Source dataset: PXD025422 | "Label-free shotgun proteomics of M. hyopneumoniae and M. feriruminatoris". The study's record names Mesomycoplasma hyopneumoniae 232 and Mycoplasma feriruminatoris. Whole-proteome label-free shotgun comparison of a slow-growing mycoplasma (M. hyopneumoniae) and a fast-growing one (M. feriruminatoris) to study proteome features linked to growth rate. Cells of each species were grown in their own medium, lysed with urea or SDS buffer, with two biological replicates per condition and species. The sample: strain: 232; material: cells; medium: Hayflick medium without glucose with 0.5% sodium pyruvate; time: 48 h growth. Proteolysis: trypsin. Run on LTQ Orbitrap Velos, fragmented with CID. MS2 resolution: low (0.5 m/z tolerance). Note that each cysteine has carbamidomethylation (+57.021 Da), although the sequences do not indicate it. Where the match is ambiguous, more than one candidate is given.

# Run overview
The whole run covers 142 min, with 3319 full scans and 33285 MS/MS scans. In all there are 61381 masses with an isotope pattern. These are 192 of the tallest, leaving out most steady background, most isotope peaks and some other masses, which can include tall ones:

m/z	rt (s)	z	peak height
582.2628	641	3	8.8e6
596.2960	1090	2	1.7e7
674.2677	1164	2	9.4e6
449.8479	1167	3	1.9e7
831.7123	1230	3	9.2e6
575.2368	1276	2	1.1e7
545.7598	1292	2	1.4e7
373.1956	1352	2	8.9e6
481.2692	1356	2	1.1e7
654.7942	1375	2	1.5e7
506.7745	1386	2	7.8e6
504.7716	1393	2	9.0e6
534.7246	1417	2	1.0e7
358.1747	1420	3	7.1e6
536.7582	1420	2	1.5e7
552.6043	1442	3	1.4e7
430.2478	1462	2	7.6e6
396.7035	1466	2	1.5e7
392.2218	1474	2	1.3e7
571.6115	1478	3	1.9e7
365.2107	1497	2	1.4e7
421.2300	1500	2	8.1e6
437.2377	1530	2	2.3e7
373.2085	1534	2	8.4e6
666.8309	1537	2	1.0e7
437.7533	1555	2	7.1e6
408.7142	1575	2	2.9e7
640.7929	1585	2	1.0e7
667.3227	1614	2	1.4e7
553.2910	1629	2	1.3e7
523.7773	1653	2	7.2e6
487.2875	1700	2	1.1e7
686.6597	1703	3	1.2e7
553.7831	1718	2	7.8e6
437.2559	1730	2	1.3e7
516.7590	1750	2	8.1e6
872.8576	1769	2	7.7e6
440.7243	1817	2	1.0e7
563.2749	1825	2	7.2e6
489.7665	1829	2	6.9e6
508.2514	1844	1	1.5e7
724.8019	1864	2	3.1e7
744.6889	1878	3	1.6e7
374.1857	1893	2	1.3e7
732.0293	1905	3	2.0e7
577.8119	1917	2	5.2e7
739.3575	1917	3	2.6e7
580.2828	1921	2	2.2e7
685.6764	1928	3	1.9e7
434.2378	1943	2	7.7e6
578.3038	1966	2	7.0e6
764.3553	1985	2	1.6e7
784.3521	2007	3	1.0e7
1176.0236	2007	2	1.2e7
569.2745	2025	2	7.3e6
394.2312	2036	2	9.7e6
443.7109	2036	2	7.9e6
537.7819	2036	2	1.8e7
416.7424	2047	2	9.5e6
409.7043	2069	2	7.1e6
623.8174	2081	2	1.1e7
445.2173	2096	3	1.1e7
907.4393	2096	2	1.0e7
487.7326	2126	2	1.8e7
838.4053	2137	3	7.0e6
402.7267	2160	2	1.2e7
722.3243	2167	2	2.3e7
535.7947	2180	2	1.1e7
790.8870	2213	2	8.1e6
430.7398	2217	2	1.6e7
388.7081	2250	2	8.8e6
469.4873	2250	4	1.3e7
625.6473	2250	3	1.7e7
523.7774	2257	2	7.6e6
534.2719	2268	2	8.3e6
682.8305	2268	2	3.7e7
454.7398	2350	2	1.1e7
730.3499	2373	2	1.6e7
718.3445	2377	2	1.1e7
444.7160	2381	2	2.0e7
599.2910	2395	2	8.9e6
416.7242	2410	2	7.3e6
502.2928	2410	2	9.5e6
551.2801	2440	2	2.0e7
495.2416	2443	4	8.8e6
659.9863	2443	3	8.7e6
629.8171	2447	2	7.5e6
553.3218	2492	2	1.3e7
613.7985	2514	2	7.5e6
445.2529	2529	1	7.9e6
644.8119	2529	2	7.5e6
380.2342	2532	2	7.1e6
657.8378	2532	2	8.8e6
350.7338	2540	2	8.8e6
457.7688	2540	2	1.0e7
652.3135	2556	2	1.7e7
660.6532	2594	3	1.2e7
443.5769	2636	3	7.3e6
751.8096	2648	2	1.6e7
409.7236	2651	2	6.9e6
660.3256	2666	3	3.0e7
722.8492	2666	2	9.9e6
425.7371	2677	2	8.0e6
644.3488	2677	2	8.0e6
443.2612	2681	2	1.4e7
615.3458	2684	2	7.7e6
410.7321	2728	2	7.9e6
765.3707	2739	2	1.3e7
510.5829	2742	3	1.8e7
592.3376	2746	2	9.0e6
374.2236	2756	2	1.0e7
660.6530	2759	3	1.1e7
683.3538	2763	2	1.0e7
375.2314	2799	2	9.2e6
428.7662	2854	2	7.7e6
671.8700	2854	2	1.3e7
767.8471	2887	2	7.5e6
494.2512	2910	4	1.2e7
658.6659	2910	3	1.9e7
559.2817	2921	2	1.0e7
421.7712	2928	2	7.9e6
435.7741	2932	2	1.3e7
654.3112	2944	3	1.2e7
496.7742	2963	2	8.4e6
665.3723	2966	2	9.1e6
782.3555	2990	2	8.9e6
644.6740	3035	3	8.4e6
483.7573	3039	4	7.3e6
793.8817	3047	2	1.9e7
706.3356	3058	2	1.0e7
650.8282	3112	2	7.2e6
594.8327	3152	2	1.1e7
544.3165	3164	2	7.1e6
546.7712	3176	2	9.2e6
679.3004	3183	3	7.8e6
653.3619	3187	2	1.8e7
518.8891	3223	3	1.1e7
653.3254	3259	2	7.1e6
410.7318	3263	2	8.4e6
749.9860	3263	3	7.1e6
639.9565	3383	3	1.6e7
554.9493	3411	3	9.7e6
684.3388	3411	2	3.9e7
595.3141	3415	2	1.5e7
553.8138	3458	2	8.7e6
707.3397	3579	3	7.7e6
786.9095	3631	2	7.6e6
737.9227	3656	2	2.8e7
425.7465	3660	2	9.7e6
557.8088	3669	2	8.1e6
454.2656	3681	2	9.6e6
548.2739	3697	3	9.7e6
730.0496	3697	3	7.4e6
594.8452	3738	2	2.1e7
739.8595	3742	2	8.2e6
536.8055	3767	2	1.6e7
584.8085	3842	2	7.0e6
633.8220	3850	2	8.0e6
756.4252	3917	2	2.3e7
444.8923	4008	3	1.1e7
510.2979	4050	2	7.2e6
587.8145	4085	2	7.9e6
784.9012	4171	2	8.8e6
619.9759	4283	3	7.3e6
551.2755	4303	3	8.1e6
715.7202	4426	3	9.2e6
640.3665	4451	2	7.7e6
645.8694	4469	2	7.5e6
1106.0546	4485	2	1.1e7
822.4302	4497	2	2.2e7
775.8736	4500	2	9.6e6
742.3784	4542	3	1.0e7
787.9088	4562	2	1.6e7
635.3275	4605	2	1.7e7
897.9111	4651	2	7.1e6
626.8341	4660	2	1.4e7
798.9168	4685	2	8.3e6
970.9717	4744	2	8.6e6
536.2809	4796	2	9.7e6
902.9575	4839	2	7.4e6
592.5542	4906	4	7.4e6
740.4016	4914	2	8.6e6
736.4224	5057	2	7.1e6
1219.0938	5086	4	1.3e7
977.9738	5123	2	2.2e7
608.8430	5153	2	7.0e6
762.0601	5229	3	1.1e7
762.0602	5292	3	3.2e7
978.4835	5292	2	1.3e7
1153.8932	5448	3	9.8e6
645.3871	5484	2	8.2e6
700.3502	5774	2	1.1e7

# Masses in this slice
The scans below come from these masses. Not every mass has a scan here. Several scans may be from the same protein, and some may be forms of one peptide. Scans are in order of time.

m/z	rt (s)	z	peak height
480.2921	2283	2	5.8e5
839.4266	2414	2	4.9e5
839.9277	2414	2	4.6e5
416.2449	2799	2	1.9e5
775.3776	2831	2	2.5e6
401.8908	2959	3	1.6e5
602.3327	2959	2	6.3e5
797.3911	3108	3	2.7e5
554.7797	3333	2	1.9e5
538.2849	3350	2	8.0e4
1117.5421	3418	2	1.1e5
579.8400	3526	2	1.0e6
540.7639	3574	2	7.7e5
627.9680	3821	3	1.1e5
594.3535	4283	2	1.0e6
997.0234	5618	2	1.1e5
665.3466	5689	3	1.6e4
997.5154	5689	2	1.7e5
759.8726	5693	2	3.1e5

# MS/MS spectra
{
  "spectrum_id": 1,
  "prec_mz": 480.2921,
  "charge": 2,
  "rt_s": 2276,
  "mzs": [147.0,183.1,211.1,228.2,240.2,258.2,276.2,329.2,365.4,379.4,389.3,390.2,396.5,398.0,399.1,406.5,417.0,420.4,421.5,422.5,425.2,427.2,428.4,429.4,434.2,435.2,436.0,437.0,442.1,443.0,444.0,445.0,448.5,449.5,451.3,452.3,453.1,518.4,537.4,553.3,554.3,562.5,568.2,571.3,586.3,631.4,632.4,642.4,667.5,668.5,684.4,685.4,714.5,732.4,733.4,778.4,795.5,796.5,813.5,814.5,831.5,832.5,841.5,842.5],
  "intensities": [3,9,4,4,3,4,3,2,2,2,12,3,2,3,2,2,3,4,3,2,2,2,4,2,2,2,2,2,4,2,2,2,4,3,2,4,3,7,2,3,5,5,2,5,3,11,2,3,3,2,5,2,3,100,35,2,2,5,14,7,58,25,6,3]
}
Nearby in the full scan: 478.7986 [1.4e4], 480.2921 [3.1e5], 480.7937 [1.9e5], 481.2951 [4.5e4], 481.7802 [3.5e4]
Candidate sequences:
1. KVTLEIEK: 99%
From: DUF1410 domain-containing protein (mhp446, Q600K9, Mesomycoplasma hyopneumoniae)
Marked peaks:
- y1+, 147.0
- y2+, 276.2
- y3+, 389.3
- y4+, 518.4
- y5+, 631.4
- y6+, 732.4
- y7+, 831.5
- b2+, 228.2
- b3+, 329.2
- b5+, 571.3
- b6+, 684.4
- b7+, 813.5
- y2-H2O+, 258.2
- b2-NH3+, 211.1
- b4-NH3+, 425.2
- b5-H2O+, 553.3
- b5-NH3+, 554.3
- b6-NH3+, 667.5
- b7-H2O+, 795.5
- b7-NH3+, 796.5
- y3+ 13C, 390.2
- y5+ 13C, 632.4
- b6+ 13C, 685.4
- y6+ 13C, 733.4
- y7+ 13C, 832.5

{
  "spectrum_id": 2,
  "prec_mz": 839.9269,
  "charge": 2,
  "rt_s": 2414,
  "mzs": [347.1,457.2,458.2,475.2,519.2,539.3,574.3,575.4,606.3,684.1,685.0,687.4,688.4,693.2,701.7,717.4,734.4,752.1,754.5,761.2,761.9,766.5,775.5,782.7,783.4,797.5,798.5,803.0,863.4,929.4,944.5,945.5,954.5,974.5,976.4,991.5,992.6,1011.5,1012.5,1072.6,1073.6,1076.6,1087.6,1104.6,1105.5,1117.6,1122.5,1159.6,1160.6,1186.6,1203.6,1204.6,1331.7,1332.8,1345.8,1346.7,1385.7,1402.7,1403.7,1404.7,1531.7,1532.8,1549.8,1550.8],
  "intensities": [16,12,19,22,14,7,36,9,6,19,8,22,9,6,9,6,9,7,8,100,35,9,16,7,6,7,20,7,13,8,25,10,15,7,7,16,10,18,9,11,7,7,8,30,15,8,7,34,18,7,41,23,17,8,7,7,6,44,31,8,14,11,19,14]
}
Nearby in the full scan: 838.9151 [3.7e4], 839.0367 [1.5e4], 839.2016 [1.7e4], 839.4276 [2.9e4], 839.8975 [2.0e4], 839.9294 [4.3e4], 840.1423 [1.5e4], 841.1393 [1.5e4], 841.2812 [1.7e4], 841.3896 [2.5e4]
Candidate sequences:
1. KFGGESQEQIVQAEK as its M+1 isotope: 99%
From: DUF1410 domain-containing protein (mhp446, Q600K9, Mesomycoplasma hyopneumoniae)
Marked peaks:
- y3+, 347.1
- y4+, 475.2
- y5+, 574.3
- y6+, 687.4
- y8+, 944.5
- y9+, 1072.6
- y10+, 1159.6
- y12+, 1345.8
- y13+, 1402.7
- y14+, 1549.8
- y14++, 775.5
- b5+, 519.2
- b6+, 606.3
- b7+, 734.4
- b8+, 863.4
- b9+, 991.5
- b10+, 1104.6
- b11+, 1203.6
- b12+, 1331.7
- b14+, 1531.7
- y4-H2O+, 457.2
- y4-NH3+, 458.2
- y7-H2O+, 797.5
- y7-NH3+, 798.5
- b7-NH3+, 717.4
- b9-NH3+, 974.5
- b10-NH3+, 1087.6
- b11-NH3+, 1186.6
- a10+, 1076.6
- b14++ or y14-H2O++, 766.5
- y5+ 13C, 575.4
- y6+ 13C, 688.4
- y8+ 13C, 945.5
- b9+ 13C, 992.6
- y9+ 13C, 1073.6
- b10+ 13C, 1105.5
- y10+ 13C, 1160.6
- b11+ 13C, 1204.6
- b12+ 13C, 1332.8
- y12+ 13C, 1346.7
- y13+ 13C, 1403.7
- b14+ 13C, 1532.8
- y14+ 13C, 1550.8

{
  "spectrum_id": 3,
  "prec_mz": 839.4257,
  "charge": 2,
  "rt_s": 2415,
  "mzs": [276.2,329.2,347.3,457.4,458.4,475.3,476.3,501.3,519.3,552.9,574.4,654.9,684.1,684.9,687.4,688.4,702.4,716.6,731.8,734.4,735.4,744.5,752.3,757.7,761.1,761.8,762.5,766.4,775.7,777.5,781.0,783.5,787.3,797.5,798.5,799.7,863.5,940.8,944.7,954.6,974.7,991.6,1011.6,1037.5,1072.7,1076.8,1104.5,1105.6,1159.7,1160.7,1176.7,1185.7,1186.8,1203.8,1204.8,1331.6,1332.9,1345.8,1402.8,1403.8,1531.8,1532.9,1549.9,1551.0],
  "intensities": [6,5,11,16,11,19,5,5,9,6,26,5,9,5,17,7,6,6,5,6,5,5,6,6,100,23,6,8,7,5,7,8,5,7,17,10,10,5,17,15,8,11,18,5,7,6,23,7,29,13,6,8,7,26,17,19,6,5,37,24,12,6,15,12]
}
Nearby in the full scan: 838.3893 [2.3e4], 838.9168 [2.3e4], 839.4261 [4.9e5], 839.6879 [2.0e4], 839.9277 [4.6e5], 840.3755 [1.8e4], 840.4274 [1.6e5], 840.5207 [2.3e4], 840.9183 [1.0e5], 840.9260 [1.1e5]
Candidate sequences:
1. KFGGESQEQIVQAEK: 99%
From: DUF1410 domain-containing protein (mhp446, Q600K9, Mesomycoplasma hyopneumoniae)
Marked peaks:
- y3+, 347.3
- y4+, 475.3
- y5+, 574.4
- y6+, 687.4
- y8+, 944.7
- y9+, 1072.7
- y10+, 1159.7
- y12+, 1345.8
- y13+, 1402.8
- y14+, 1549.9
- b5+, 519.3
- b7+, 734.4
- b8+, 863.5
- b9+, 991.6
- b10+, 1104.5
- b11+, 1203.8
- b12+, 1331.6
- b14+, 1531.8
- y3-H2O+, 329.2
- y7-H2O+, 797.5
- y7-NH3+, 798.5
- b5-H2O+, 501.3
- b11-H2O+, 1185.7
- y4+ 13C, 476.3
- y6+ 13C, 688.4
- y7-NH3+ 13C, 799.7
- b10+ 13C, 1105.6
- y10+ 13C, 1160.7
- b11+ 13C, 1204.8
- y13+ 13C, 1403.8
- y14+ 13C, 1551.0

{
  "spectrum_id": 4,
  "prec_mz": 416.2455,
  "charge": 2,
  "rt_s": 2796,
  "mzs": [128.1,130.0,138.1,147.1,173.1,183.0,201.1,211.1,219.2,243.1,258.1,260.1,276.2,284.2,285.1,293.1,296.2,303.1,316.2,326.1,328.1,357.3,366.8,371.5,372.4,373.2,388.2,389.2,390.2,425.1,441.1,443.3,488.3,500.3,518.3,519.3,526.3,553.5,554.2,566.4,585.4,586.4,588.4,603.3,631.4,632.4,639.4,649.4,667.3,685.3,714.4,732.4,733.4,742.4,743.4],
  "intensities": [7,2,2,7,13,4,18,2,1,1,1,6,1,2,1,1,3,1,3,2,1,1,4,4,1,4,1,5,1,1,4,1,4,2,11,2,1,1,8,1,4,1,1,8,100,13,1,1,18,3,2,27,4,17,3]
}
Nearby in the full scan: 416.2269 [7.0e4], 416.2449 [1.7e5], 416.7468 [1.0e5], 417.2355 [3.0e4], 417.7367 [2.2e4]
Against scan 1, this peptide measures about 128.09 Da lighter. Recurring here: scan 1's y1+, y3+, y4+, y5+ and y6+. Shifted by that mass: that scan's b3+ to 201.1 (b2+ here), b7+ to 685.3 (b6+ here).
Candidate sequences:
1. VTLEIEK: 95%
From: DUF1410 domain-containing protein (mhp446, Q600K9, Mesomycoplasma hyopneumoniae)
Marked peaks:
- y1+, 147.1
- y3+, 389.2
- y4+, 518.3
- y5+, 631.4
- y5++, 316.2
- y6+, 732.4
- y6++, 366.8
- b2+, 201.1
- b6+, 685.3
- y4-H2O+, 500.3
- y6-H2O+, 714.4
- b2-H2O+, 183.0
- b3-H2O+, 296.2
- b6-H2O+, 667.3
- a2+, 173.1
- y3+ 13C, 390.2
- y4+ 13C, 519.3
- y5+ 13C, 632.4
- y6+ 13C, 733.4

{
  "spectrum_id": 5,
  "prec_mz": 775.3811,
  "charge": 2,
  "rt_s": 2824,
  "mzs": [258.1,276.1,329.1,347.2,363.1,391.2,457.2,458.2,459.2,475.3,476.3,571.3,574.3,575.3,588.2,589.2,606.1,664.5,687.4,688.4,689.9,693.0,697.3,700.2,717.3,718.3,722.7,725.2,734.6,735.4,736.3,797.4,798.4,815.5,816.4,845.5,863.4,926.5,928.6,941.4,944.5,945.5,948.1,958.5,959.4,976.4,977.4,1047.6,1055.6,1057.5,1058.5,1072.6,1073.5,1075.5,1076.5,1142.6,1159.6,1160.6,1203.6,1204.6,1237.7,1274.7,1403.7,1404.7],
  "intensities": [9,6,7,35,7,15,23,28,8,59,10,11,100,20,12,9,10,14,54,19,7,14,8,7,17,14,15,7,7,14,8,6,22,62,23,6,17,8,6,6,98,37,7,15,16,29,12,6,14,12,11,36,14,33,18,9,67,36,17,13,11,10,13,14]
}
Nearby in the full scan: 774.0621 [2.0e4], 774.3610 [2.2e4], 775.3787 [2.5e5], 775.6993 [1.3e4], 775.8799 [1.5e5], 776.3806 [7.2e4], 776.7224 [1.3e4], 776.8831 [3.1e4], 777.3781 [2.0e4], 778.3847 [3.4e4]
Compared with scan 3, the neutral mass is about 128.09 Da lighter. Recurring here: scan 3's y3+, y4+, y5+, y6+, y8+, y9+ and y10+. Shifted by that mass: that scan's b5+ to 391.2 (b4+ here), b7+ to 606.1 (b6+ here), b8+ to 735.4 (b7+ here), b9+ to 863.4 (b8+ here), b10+ to 976.4 (b9+ here).
Candidate sequences:
1. FGGESQEQIVQAEK: 99%
From: DUF1410 domain-containing protein (mhp446, Q600K9, Mesomycoplasma hyopneumoniae)
Marked peaks:
- y2+, 276.1
- y3+, 347.2
- y4+, 475.3
- y5+, 574.3
- y6+, 687.4
- y7+, 815.5
- y8+, 944.5
- y9+, 1072.6
- y10+, 1159.6
- b4+, 391.2
- b6+, 606.1
- b7+, 735.4
- b8+, 863.4
- b9+, 976.4
- b10+, 1075.5
- b11+, 1203.6
- b12+, 1274.7
- b13+, 1403.7
- y2-H2O+, 258.1
- y3-H2O+, 329.1
- y4-H2O+, 457.2
- y4-NH3+, 458.2
- y7-H2O+, 797.4
- y7-NH3+, 798.4
- y8-H2O+, 926.5
- y9-NH3+, 1055.6
- y10-NH3+, 1142.6
- y10-H2O++, 571.3
- y12-H2O++, 664.5
- b6-H2O+, 588.2
- b7-H2O+, 717.3
- b8-H2O+, 845.5
- b9-H2O+, 958.5
- b9-NH3+, 959.4
- b10-H2O+, 1057.5
- a4+, 363.1
- a10+, 1047.6
- y4-NH3+ 13C, 459.2
- y4+ 13C, 476.3
- y5+ 13C, 575.3
- y6+ 13C, 688.4
- b7+ 13C, 736.3
- y7+ 13C, 816.4
- y8+ 13C, 945.5
- b9+ 13C, 977.4
- y9+ 13C, 1073.5
- b10+ 13C, 1076.5
- y10+ 13C, 1160.6
- b11+ 13C, 1204.6

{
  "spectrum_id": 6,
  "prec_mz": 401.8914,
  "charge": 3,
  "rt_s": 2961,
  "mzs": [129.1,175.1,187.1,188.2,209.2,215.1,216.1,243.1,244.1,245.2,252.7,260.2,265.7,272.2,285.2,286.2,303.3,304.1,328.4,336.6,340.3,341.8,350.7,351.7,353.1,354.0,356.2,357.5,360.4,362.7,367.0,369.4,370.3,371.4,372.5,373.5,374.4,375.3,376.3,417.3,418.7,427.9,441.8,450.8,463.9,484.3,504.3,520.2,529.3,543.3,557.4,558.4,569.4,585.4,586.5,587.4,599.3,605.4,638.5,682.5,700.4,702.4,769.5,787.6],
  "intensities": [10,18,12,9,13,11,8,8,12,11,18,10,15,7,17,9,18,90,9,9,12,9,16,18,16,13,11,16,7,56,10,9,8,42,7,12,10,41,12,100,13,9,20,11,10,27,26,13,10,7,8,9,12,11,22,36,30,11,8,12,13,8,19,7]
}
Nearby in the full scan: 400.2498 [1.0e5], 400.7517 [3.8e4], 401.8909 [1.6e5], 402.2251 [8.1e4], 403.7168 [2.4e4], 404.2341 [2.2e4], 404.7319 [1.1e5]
Candidate sequences:
1. KLEIDTSIER: 99%
From: DUF1410 domain-containing protein (mhp446, Q600K9, Mesomycoplasma hyopneumoniae)
Marked peaks:
- y1+, 175.1
- y2+, 304.1
- y3+, 417.3
- y4+, 504.3
- y5+, 605.4
- y5++, 303.3
- b3+, 371.4
- b4+, 484.3
- b5+, 599.3
- b6+, 700.4
- b6++, 350.7
- b7+, 787.6
- b8++, 450.8
- y6-H2O+, 702.4
- b3+ 13C, 372.5

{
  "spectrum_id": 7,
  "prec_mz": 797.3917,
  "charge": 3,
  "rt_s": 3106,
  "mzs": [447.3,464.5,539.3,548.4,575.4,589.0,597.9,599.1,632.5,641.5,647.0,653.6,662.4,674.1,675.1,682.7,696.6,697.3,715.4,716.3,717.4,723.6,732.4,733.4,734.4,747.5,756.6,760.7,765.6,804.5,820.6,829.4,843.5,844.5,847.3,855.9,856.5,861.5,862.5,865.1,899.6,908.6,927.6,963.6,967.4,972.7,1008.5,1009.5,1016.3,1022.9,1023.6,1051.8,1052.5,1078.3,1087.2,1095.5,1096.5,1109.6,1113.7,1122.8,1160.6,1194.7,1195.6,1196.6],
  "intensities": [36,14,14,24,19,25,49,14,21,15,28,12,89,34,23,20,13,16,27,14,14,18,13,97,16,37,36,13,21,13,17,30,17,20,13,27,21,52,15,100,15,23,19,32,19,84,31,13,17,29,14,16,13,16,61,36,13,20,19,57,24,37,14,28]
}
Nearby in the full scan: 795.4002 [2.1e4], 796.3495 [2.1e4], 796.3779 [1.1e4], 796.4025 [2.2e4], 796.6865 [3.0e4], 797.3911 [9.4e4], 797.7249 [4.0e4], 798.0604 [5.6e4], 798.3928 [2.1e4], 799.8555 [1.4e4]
Candidate sequences:
1. RSLSASN(+0.98)SYQVSTFQASQTQAK: 90%
From: DUF1410 domain-containing protein (mhp446, Q600K9, Mesomycoplasma hyopneumoniae)
Marked peaks:
- y4+, 447.3
- y5+, 575.4
- y6+, 662.4
- y7+, 733.4
- y8+, 861.5
- y9+, 1008.5
- y10+, 1109.6
- y11+, 1196.6
- b8+, 804.5
- b9+, 967.4
- b10+, 1095.5
- b10++, 548.4
- b11+, 1194.7
- b11++, 597.9
- b12++, 641.5
- b14++, 765.6
- b15++, 829.4
- b16++, 865.1
- b17++, 908.6
- b18++, 972.7
- b19++, 1022.9
- b20++, 1087.2
- b21++, 1122.8
- y7-H2O+, 715.4
- y8-H2O+, 843.5
- b11-H2O++, 589.0
- b12-H2O++, 632.5
- b14-H2O++, 756.6
- b15-H2O++, 820.6
- b17-H2O++, 899.6
- b18-H2O++, 963.6
- b21-H2O++, 1113.7
- y7-H2O+ 13C, 716.3
- y7+ 13C, 734.4
- y8+ 13C, 862.5
- y9+ 13C, 1009.5
- b10+ 13C, 1096.5
- b11+ 13C, 1195.6

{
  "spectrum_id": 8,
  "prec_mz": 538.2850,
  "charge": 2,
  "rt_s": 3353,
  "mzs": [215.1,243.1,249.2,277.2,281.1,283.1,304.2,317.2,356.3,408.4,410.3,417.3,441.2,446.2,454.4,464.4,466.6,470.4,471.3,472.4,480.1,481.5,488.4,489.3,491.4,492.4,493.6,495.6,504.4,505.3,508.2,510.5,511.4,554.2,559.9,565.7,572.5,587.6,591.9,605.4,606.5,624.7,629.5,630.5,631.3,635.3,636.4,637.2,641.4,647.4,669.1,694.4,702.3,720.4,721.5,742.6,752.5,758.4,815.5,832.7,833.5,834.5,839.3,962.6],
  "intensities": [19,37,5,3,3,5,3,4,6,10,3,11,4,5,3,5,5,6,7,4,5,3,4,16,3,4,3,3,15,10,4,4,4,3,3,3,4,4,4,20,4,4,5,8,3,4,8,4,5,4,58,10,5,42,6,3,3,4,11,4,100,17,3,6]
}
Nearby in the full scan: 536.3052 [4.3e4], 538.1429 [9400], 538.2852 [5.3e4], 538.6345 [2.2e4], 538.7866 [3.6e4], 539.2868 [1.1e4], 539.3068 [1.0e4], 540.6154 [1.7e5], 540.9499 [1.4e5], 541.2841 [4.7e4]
Against scan 6, this peptide measures about 128.10 Da lighter. The peaks in common include that scan's y2+, y3+, y4+ and y5+. Moved by the same mass: that scan's b3+ to 243.1 (b2+ here), b4+ to 356.3 (b3+ here), b5+ to 471.3 (b4+ here), b6+ to 572.5 (b5+ here).
Candidate sequences:
1. LEIDTSIER: 99%
From: DUF1410 domain-containing protein (mhp446, Q600K9, Mesomycoplasma hyopneumoniae)
Marked peaks:
- y2+, 304.2
- y3+, 417.3
- y4+, 504.4
- y5+, 605.4
- y6+, 720.4
- y7+, 833.5
- y8+, 962.6
- b2+, 243.1
- b3+, 356.3
- b4+, 471.3
- b5+, 572.5
- y6-H2O+, 702.3
- y7-H2O+, 815.5
- y7-H2O++, 408.4
- b6-H2O+, 641.4
- a2+, 215.1
- y5+ 13C, 606.5
- y6+ 13C, 721.5
- y7+ 13C, 834.5

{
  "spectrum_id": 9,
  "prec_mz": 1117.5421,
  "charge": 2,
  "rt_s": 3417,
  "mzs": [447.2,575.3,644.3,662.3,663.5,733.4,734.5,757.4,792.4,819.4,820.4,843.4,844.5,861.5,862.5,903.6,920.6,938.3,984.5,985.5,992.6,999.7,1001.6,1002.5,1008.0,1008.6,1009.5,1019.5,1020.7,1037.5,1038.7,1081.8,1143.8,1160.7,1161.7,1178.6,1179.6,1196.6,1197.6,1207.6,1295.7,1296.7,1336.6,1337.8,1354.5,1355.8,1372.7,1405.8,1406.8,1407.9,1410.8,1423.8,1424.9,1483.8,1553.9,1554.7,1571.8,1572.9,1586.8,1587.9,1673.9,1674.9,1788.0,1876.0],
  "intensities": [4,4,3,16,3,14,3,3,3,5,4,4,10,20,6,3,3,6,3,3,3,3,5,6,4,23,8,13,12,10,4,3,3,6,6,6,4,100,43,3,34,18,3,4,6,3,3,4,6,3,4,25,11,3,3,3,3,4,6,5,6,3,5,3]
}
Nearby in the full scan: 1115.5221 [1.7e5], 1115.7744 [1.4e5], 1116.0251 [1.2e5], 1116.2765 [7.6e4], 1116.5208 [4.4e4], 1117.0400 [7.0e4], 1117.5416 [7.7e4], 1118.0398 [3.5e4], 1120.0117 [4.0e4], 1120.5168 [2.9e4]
Candidate sequences:
1. SLSASNSYQVSTFQASQTQAK as its M+1 isotope: 99%
From: DUF1410 domain-containing protein (mhp446, Q600K9, Mesomycoplasma hyopneumoniae)
Marked peaks:
- y4+, 447.2
- y5+, 575.3
- y6+, 662.3
- y7+, 733.4
- y8+, 861.5
- y9+, 1008.6
- y11+, 1196.6
- y12+, 1295.7
- y13+, 1423.8
- y14+, 1586.8
- y15+, 1673.9
- y16+, 1788.0
- b10+, 1037.5
- b13+, 1372.7
- b15+, 1571.8
- y8-H2O+, 843.4
- y8-NH3+, 844.5
- y11-H2O+, 1178.6
- y13-H2O+, 1405.8
- y13-NH3+, 1406.8
- b8-H2O+, 792.4
- b10-H2O+, 1019.5
- b12-H2O+, 1207.6
- b14-NH3+, 1483.8
- b15-NH3+, 1554.7
- y6+ 13C, 663.5
- y7+ 13C, 734.5
- y8+ 13C, 862.5
- y9+ 13C, 1009.5
- b10+ 13C, 1038.7
- y11+ 13C, 1197.6
- y12+ 13C, 1296.7
- y13-NH3+ 13C, 1407.9
- y13+ 13C, 1424.9
- y14+ 13C, 1587.9
- y15+ 13C, 1674.9

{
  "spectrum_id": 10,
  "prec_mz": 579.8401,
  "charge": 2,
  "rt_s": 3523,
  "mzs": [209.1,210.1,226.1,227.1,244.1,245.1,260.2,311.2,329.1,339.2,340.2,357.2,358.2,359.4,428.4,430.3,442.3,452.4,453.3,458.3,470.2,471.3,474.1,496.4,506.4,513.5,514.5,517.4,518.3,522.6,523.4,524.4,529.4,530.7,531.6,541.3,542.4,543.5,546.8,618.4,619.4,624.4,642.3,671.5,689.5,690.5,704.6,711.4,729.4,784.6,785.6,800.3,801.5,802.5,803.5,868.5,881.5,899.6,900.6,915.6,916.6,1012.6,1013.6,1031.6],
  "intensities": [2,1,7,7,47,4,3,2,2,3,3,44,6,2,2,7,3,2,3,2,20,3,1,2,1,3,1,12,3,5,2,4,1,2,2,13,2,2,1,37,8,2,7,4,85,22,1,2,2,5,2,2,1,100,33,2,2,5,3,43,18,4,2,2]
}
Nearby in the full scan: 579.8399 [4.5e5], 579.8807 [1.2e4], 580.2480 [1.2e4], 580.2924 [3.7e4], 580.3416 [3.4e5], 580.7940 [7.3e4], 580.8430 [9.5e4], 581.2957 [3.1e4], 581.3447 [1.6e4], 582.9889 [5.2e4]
Candidate sequences:
1. DQIIATSAVIK: 99%
From: DUF1410 domain-containing protein (mhp446, Q600K9, Mesomycoplasma hyopneumoniae)
Marked peaks:
- y2+, 260.2
- y4+, 430.3
- y5+, 517.4
- y6+, 618.4
- y7+, 689.5
- y8+, 802.5
- y9+, 915.6
- b2+, 244.1
- b3+, 357.2
- b4+, 470.2
- b5+, 541.3
- b6+, 642.3
- b7+, 729.4
- b8+, 800.3
- b9+, 899.6
- b10+, 1012.6
- y7-H2O+, 671.5
- y8-H2O+, 784.6
- b2-H2O+, 226.1
- b2-NH3+, 227.1
- b3-H2O+, 339.2
- b3-NH3+, 340.2
- b4-NH3+, 453.3
- b5-H2O+, 523.4
- b5-NH3+, 524.4
- b7-H2O+, 711.4
- b9-H2O+, 881.5
- a3+, 329.1
- a4+, 442.3
- b3+ 13C, 358.2
- b4+ 13C, 471.3
- y5+ 13C, 518.3
- b5+ 13C, 542.4
- y6+ 13C, 619.4
- y7+ 13C, 690.5
- y8-H2O+ 13C, 785.6
- y8+ 13C, 803.5
- b9+ 13C, 900.6
- y9+ 13C, 916.6
- b10+ 13C, 1013.6

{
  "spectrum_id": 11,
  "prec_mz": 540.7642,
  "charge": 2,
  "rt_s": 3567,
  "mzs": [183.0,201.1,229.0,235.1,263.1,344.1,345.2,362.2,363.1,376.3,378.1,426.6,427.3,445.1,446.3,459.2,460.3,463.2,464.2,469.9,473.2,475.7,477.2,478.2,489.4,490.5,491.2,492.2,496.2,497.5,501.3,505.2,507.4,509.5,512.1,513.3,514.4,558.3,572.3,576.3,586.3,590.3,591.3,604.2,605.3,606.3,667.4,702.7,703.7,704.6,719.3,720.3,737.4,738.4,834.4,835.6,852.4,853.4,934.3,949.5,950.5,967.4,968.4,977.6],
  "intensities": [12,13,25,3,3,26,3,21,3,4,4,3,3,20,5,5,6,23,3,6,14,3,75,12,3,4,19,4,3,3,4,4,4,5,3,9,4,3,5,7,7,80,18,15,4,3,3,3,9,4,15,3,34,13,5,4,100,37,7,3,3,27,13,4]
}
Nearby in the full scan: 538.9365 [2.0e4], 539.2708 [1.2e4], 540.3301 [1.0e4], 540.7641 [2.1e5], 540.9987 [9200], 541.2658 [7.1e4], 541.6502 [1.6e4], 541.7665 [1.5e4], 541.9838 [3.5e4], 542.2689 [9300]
Candidate sequences:
1. LDDFLDSQK: 99%
From: DUF1410 domain-containing protein (mhp446, Q600K9, Mesomycoplasma hyopneumoniae)
Marked peaks:
- y3+, 362.2
- y4+, 477.2
- y5+, 590.3
- y6+, 737.4
- y7+, 852.4
- y8+, 967.4
- b2+, 229.0
- b3+, 344.1
- b4+, 491.2
- b5+, 604.2
- b6+, 719.3
- b8+, 934.3
- y4-H2O+, 459.2
- y5-H2O+, 572.3
- y7-H2O+, 834.4
- b4-H2O+, 473.2
- b5-H2O+, 586.3
- a2+, 201.1
- a4+, 463.2
- a5+, 576.3
- y3+ 13C, 363.1
- y4+ 13C, 478.2
- b4+ 13C, 492.2
- y5+ 13C, 591.3
- b5+ 13C, 605.3
- y6+ 13C, 738.4
- y7+ 13C, 853.4
- y8+ 13C, 968.4

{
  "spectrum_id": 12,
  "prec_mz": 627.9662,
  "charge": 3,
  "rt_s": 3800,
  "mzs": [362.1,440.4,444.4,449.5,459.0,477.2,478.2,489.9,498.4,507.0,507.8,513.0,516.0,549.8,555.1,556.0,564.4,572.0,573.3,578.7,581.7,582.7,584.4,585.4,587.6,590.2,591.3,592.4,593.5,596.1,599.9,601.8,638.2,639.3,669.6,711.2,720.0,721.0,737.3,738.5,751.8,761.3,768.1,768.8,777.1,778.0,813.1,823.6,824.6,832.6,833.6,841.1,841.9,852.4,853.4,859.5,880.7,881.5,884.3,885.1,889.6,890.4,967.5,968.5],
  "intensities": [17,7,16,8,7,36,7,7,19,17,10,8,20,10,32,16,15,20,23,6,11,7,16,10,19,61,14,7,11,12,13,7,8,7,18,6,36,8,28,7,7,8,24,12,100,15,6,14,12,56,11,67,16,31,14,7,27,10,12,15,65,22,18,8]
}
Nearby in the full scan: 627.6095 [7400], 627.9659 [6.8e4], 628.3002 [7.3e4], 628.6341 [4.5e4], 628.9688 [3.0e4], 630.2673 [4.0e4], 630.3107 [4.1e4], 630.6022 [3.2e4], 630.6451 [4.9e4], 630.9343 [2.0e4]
Compared with scan 11, the neutral mass is about 801.36 Da heavier. The peaks in common include that scan's y3+, y4+, y5+, y6+, y7+ and y8+.
Candidate sequences:
1. NSQNTEKLDDFLDSQK: 99%
From: DUF1410 domain-containing protein (mhp446, Q600K9, Mesomycoplasma hyopneumoniae)
Marked peaks:
- y3+, 362.1
- y4+, 477.2
- y5+, 590.2
- y6+, 737.3
- y7+, 852.4
- y8+, 967.5
- y11++, 669.6
- y12++, 720.0
- y13++, 777.1
- y14++, 841.1
- b9++, 516.0
- b13-H2O++, 751.8
- b15-H2O++, 859.5
- b10++ or y5-NH3+, 573.3
- y4+ 13C, 478.2
- y5+ 13C, 591.3
- y6+ 13C, 738.5
- y7+ 13C, 853.4
- y8+ 13C, 968.5

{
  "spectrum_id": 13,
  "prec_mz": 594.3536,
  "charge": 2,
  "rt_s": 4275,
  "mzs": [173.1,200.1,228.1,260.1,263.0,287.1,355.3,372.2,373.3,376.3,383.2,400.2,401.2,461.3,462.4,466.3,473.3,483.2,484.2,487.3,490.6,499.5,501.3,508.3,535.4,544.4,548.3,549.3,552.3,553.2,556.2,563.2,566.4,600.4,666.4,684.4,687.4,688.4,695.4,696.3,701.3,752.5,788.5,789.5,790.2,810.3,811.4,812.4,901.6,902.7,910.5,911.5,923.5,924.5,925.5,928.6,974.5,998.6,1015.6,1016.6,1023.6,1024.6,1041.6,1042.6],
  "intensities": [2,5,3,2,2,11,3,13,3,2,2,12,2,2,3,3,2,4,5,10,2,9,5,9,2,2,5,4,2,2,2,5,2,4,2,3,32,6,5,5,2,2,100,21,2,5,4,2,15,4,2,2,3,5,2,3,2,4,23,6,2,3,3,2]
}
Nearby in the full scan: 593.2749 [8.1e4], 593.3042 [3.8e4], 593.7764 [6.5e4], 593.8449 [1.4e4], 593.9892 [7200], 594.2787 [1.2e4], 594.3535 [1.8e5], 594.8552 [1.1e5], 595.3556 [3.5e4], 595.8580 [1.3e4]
Candidate sequences:
1. TANITSLNLIK: 99%
From: DUF1410 domain-containing protein (mhp446, Q600K9, Mesomycoplasma hyopneumoniae)
Marked peaks:
- y3+, 373.3
- y4+, 487.3
- y5+, 600.4
- y6+, 687.4
- y7+, 788.5
- y8+, 901.6
- y9+, 1015.6
- y9++, 508.3
- b2+, 173.1
- b3+, 287.1
- b4+, 400.2
- b5+, 501.3
- b7+, 701.3
- b9+, 928.6
- b10+, 1041.6
- y3-H2O+, 355.3
- y9-NH3+, 998.6
- y9-H2O++, 499.5
- b5-H2O+, 483.2
- b5-NH3+, 484.2
- b7-NH3+, 684.4
- b9-NH3+, 911.5
- b10-NH3+, 1024.6
- a4+, 372.2
- b4+ 13C, 401.2
- y6+ 13C, 688.4
- y7+ 13C, 789.5
- y8+ 13C, 902.7
- y9+ 13C, 1016.6
- b10+ 13C, 1042.6

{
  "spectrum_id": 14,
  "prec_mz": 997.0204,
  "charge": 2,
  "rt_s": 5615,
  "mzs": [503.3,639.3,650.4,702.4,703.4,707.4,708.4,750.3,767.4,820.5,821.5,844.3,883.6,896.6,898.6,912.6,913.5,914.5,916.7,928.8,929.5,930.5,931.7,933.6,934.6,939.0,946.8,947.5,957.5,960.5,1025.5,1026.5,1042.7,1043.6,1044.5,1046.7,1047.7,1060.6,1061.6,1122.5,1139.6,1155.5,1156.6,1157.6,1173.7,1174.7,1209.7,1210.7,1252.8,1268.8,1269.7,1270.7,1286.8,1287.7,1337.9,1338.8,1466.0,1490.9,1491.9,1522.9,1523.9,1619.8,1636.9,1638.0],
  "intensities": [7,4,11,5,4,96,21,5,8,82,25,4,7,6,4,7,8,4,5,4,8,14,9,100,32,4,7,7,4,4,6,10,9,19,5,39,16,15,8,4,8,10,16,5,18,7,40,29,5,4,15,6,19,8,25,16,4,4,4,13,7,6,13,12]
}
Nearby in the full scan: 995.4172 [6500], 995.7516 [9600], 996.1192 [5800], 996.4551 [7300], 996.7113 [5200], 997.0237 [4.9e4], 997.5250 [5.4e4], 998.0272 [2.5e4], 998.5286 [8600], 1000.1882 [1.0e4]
Candidate sequences:
1. NLENGQQYIILGFEQVK: 99%
From: DUF1410 domain-containing protein (mhp446, Q600K9, Mesomycoplasma hyopneumoniae)
Marked peaks:
- y4+, 503.3
- y5+, 650.4
- y6+, 707.4
- y7+, 820.5
- y8+, 933.6
- y9+, 1046.7
- y10+, 1209.7
- y11+, 1337.9
- y12+, 1466.0
- y13+, 1522.9
- y14+, 1636.9
- y15++, 883.6
- b8+, 947.5
- b9+, 1060.6
- b10+, 1173.7
- b11+, 1286.8
- b13+, 1490.9
- b14+, 1619.8
- y8-NH3+, 916.7
- b6-NH3+, 639.3
- b7-NH3+, 767.4
- b8-H2O+, 929.5
- b8-NH3+, 930.5
- b10-NH3+, 1156.6
- b11-H2O+, 1268.8
- b11-NH3+, 1269.7
- y6+ 13C, 708.4
- y7+ 13C, 821.5
- y8+ 13C, 934.6
- y9+ 13C, 1047.7
- b9+ 13C, 1061.6
- b10-NH3+ 13C, 1157.6
- b10+ 13C, 1174.7
- y10+ 13C, 1210.7
- b11-NH3+ 13C, 1270.7
- b11+ 13C, 1287.7
- y11+ 13C, 1338.8
- b13+ 13C, 1491.9
- y13+ 13C, 1523.9
- y14+ 13C, 1638.0

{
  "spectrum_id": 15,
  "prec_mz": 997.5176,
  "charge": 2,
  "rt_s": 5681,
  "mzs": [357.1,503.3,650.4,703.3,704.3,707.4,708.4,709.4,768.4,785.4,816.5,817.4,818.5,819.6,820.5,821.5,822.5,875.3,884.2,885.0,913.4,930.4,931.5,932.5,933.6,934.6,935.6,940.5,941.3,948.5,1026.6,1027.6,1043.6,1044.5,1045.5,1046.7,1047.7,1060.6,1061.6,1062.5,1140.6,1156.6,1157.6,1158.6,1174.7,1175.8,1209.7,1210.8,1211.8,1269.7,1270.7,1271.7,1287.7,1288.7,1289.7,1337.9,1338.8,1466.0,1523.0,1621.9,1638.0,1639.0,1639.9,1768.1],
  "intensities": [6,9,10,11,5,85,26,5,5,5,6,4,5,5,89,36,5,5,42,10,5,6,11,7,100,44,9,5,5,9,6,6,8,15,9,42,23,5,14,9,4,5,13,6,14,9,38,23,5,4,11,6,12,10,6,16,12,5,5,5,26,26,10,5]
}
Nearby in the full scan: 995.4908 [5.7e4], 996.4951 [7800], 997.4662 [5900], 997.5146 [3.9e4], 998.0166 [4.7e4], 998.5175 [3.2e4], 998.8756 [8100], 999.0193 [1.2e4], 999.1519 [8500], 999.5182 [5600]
Relative to scan 14, this peptide measures about 0.99 Da heavier. Shared peaks include that scan's y5+, y6+, y7+, y8+, y9+, y10+, y11+ and y13+.
Candidate sequences:
1. NLEN(+0.98)GQQYIILGFEQVK: 95%
From: DUF1410 domain-containing protein (mhp446, Q600K9, Mesomycoplasma hyopneumoniae)
Marked peaks:
- y4+, 503.3
- y5+, 650.4
- y6+, 707.4
- y7+, 820.5
- y8+, 933.6
- y9+, 1046.7
- y10+, 1209.7
- y11+, 1337.9
- y13+, 1523.0
- y14+, 1638.0
- y14++, 819.6
- y15++, 884.2
- y16++, 940.5
- b7+, 785.4
- b8+, 948.5
- b9+, 1061.6
- b10+, 1174.7
- b11+, 1287.7
- b7-NH3+, 768.4
- b8-H2O+, 930.4
- b9-H2O+, 1043.6
- b9-NH3+, 1044.5
- b10-H2O+, 1156.6
- b10-NH3+, 1157.6
- b11-H2O+, 1269.7
- b11-NH3+, 1270.7
- b8-NH3+ or y16-H2O++, 931.5
- y6+ 13C, 708.4
- y7+ 13C, 821.5
- y8+ 13C, 934.6
- b9-NH3+ 13C, 1045.5
- y9+ 13C, 1047.7
- b9+ 13C, 1062.5
- b10-NH3+ 13C, 1158.6
- b10+ 13C, 1175.8
- y10+ 13C, 1210.8
- b11-NH3+ 13C, 1271.7
- b11+ 13C, 1288.7
- y11+ 13C, 1338.8
- y14+ 13C, 1639.0

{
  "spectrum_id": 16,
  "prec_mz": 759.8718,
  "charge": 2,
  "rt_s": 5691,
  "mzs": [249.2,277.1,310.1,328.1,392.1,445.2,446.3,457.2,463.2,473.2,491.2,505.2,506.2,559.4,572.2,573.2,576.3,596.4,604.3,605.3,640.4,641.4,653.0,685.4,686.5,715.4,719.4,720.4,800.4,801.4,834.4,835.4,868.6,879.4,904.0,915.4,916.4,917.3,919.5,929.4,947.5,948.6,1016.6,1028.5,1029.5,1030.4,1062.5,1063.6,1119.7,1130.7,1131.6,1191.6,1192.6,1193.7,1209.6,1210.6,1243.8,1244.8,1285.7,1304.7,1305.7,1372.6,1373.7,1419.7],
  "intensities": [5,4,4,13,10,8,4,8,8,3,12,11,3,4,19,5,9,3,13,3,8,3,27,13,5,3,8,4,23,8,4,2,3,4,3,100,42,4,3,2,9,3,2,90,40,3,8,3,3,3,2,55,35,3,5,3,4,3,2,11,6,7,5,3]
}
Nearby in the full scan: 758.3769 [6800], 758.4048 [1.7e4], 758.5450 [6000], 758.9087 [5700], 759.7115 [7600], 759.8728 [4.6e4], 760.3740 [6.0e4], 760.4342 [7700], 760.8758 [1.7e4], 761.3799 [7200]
Candidate sequences:
1. VDIYLDDLDFYK: 99%
From: DUF1410 domain-containing protein (mhp446, Q600K9, Mesomycoplasma hyopneumoniae)
Marked peaks:
- y3+, 457.2
- y4+, 572.2
- y5+, 685.4
- y6+, 800.4
- y7+, 915.4
- y8+, 1028.5
- y9+, 1191.6
- y9++, 596.4
- y10+, 1304.7
- y10++, 653.0
- y11+, 1419.7
- b3+, 328.1
- b4+, 491.2
- b5+, 604.3
- b6+, 719.4
- b7+, 834.4
- b8+, 947.5
- b9+, 1062.5
- b10+, 1209.6
- b11+, 1372.6
- b4-H2O+, 473.2
- b8-H2O+, 929.4
- a4+, 463.2
- a5+, 576.3
- a8+, 919.5
- y4+ 13C, 573.2
- b5+ 13C, 605.3
- y5+ 13C, 686.5
- b6+ 13C, 720.4
- y6+ 13C, 801.4
- b7+ 13C, 835.4
- y7+ 13C, 916.4
- b8+ 13C, 948.6
- y8+ 13C, 1029.5
- b9+ 13C, 1063.6
- y9+ 13C, 1192.6
- b10+ 13C, 1210.6
- y10+ 13C, 1305.7
- b11+ 13C, 1373.7

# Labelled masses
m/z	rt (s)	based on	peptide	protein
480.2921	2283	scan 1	KVTLEIEK	mhp446
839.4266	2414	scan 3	KFGGESQEQIVQAEK	mhp446
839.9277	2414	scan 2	KFGGESQEQIVQAEK as its M+1 isotope	mhp446
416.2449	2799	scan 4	VTLEIEK	mhp446
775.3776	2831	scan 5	FGGESQEQIVQAEK	mhp446
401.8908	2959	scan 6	KLEIDTSIER	mhp446
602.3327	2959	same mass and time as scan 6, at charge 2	KLEIDTSIER	mhp446
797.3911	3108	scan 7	RSLSASN(+0.98)SYQVSTFQASQTQAK	mhp446
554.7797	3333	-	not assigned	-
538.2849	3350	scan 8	LEIDTSIER	mhp446
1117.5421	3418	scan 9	SLSASNSYQVSTFQASQTQAK as its M+1 isotope	mhp446
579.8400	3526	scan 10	DQIIATSAVIK	mhp446
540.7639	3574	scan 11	LDDFLDSQK	mhp446
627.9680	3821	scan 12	NSQNTEKLDDFLDSQK	mhp446
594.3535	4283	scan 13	TANITSLNLIK	mhp446
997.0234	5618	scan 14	NLENGQQYIILGFEQVK	mhp446
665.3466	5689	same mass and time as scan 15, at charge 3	NLEN(+0.98)GQQYIILGFEQVK	mhp446
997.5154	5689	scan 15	NLEN(+0.98)GQQYIILGFEQVK	mhp446
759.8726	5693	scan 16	VDIYLDDLDFYK	mhp446

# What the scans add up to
- Scans 1, 2, 3, 4, 5, 6, 7, 8, 9, 10, 11, 12, 13, 14, 15 and 16: 14 peptides of DUF1410 domain-containing protein (mhp446, Q600K9, Mesomycoplasma hyopneumoniae). These scans cover residues 934-955, 978-988, 1011-1026, 1033-1047, 1060-1076, 1085-1117 and 1136-1143 of its 3834 residues.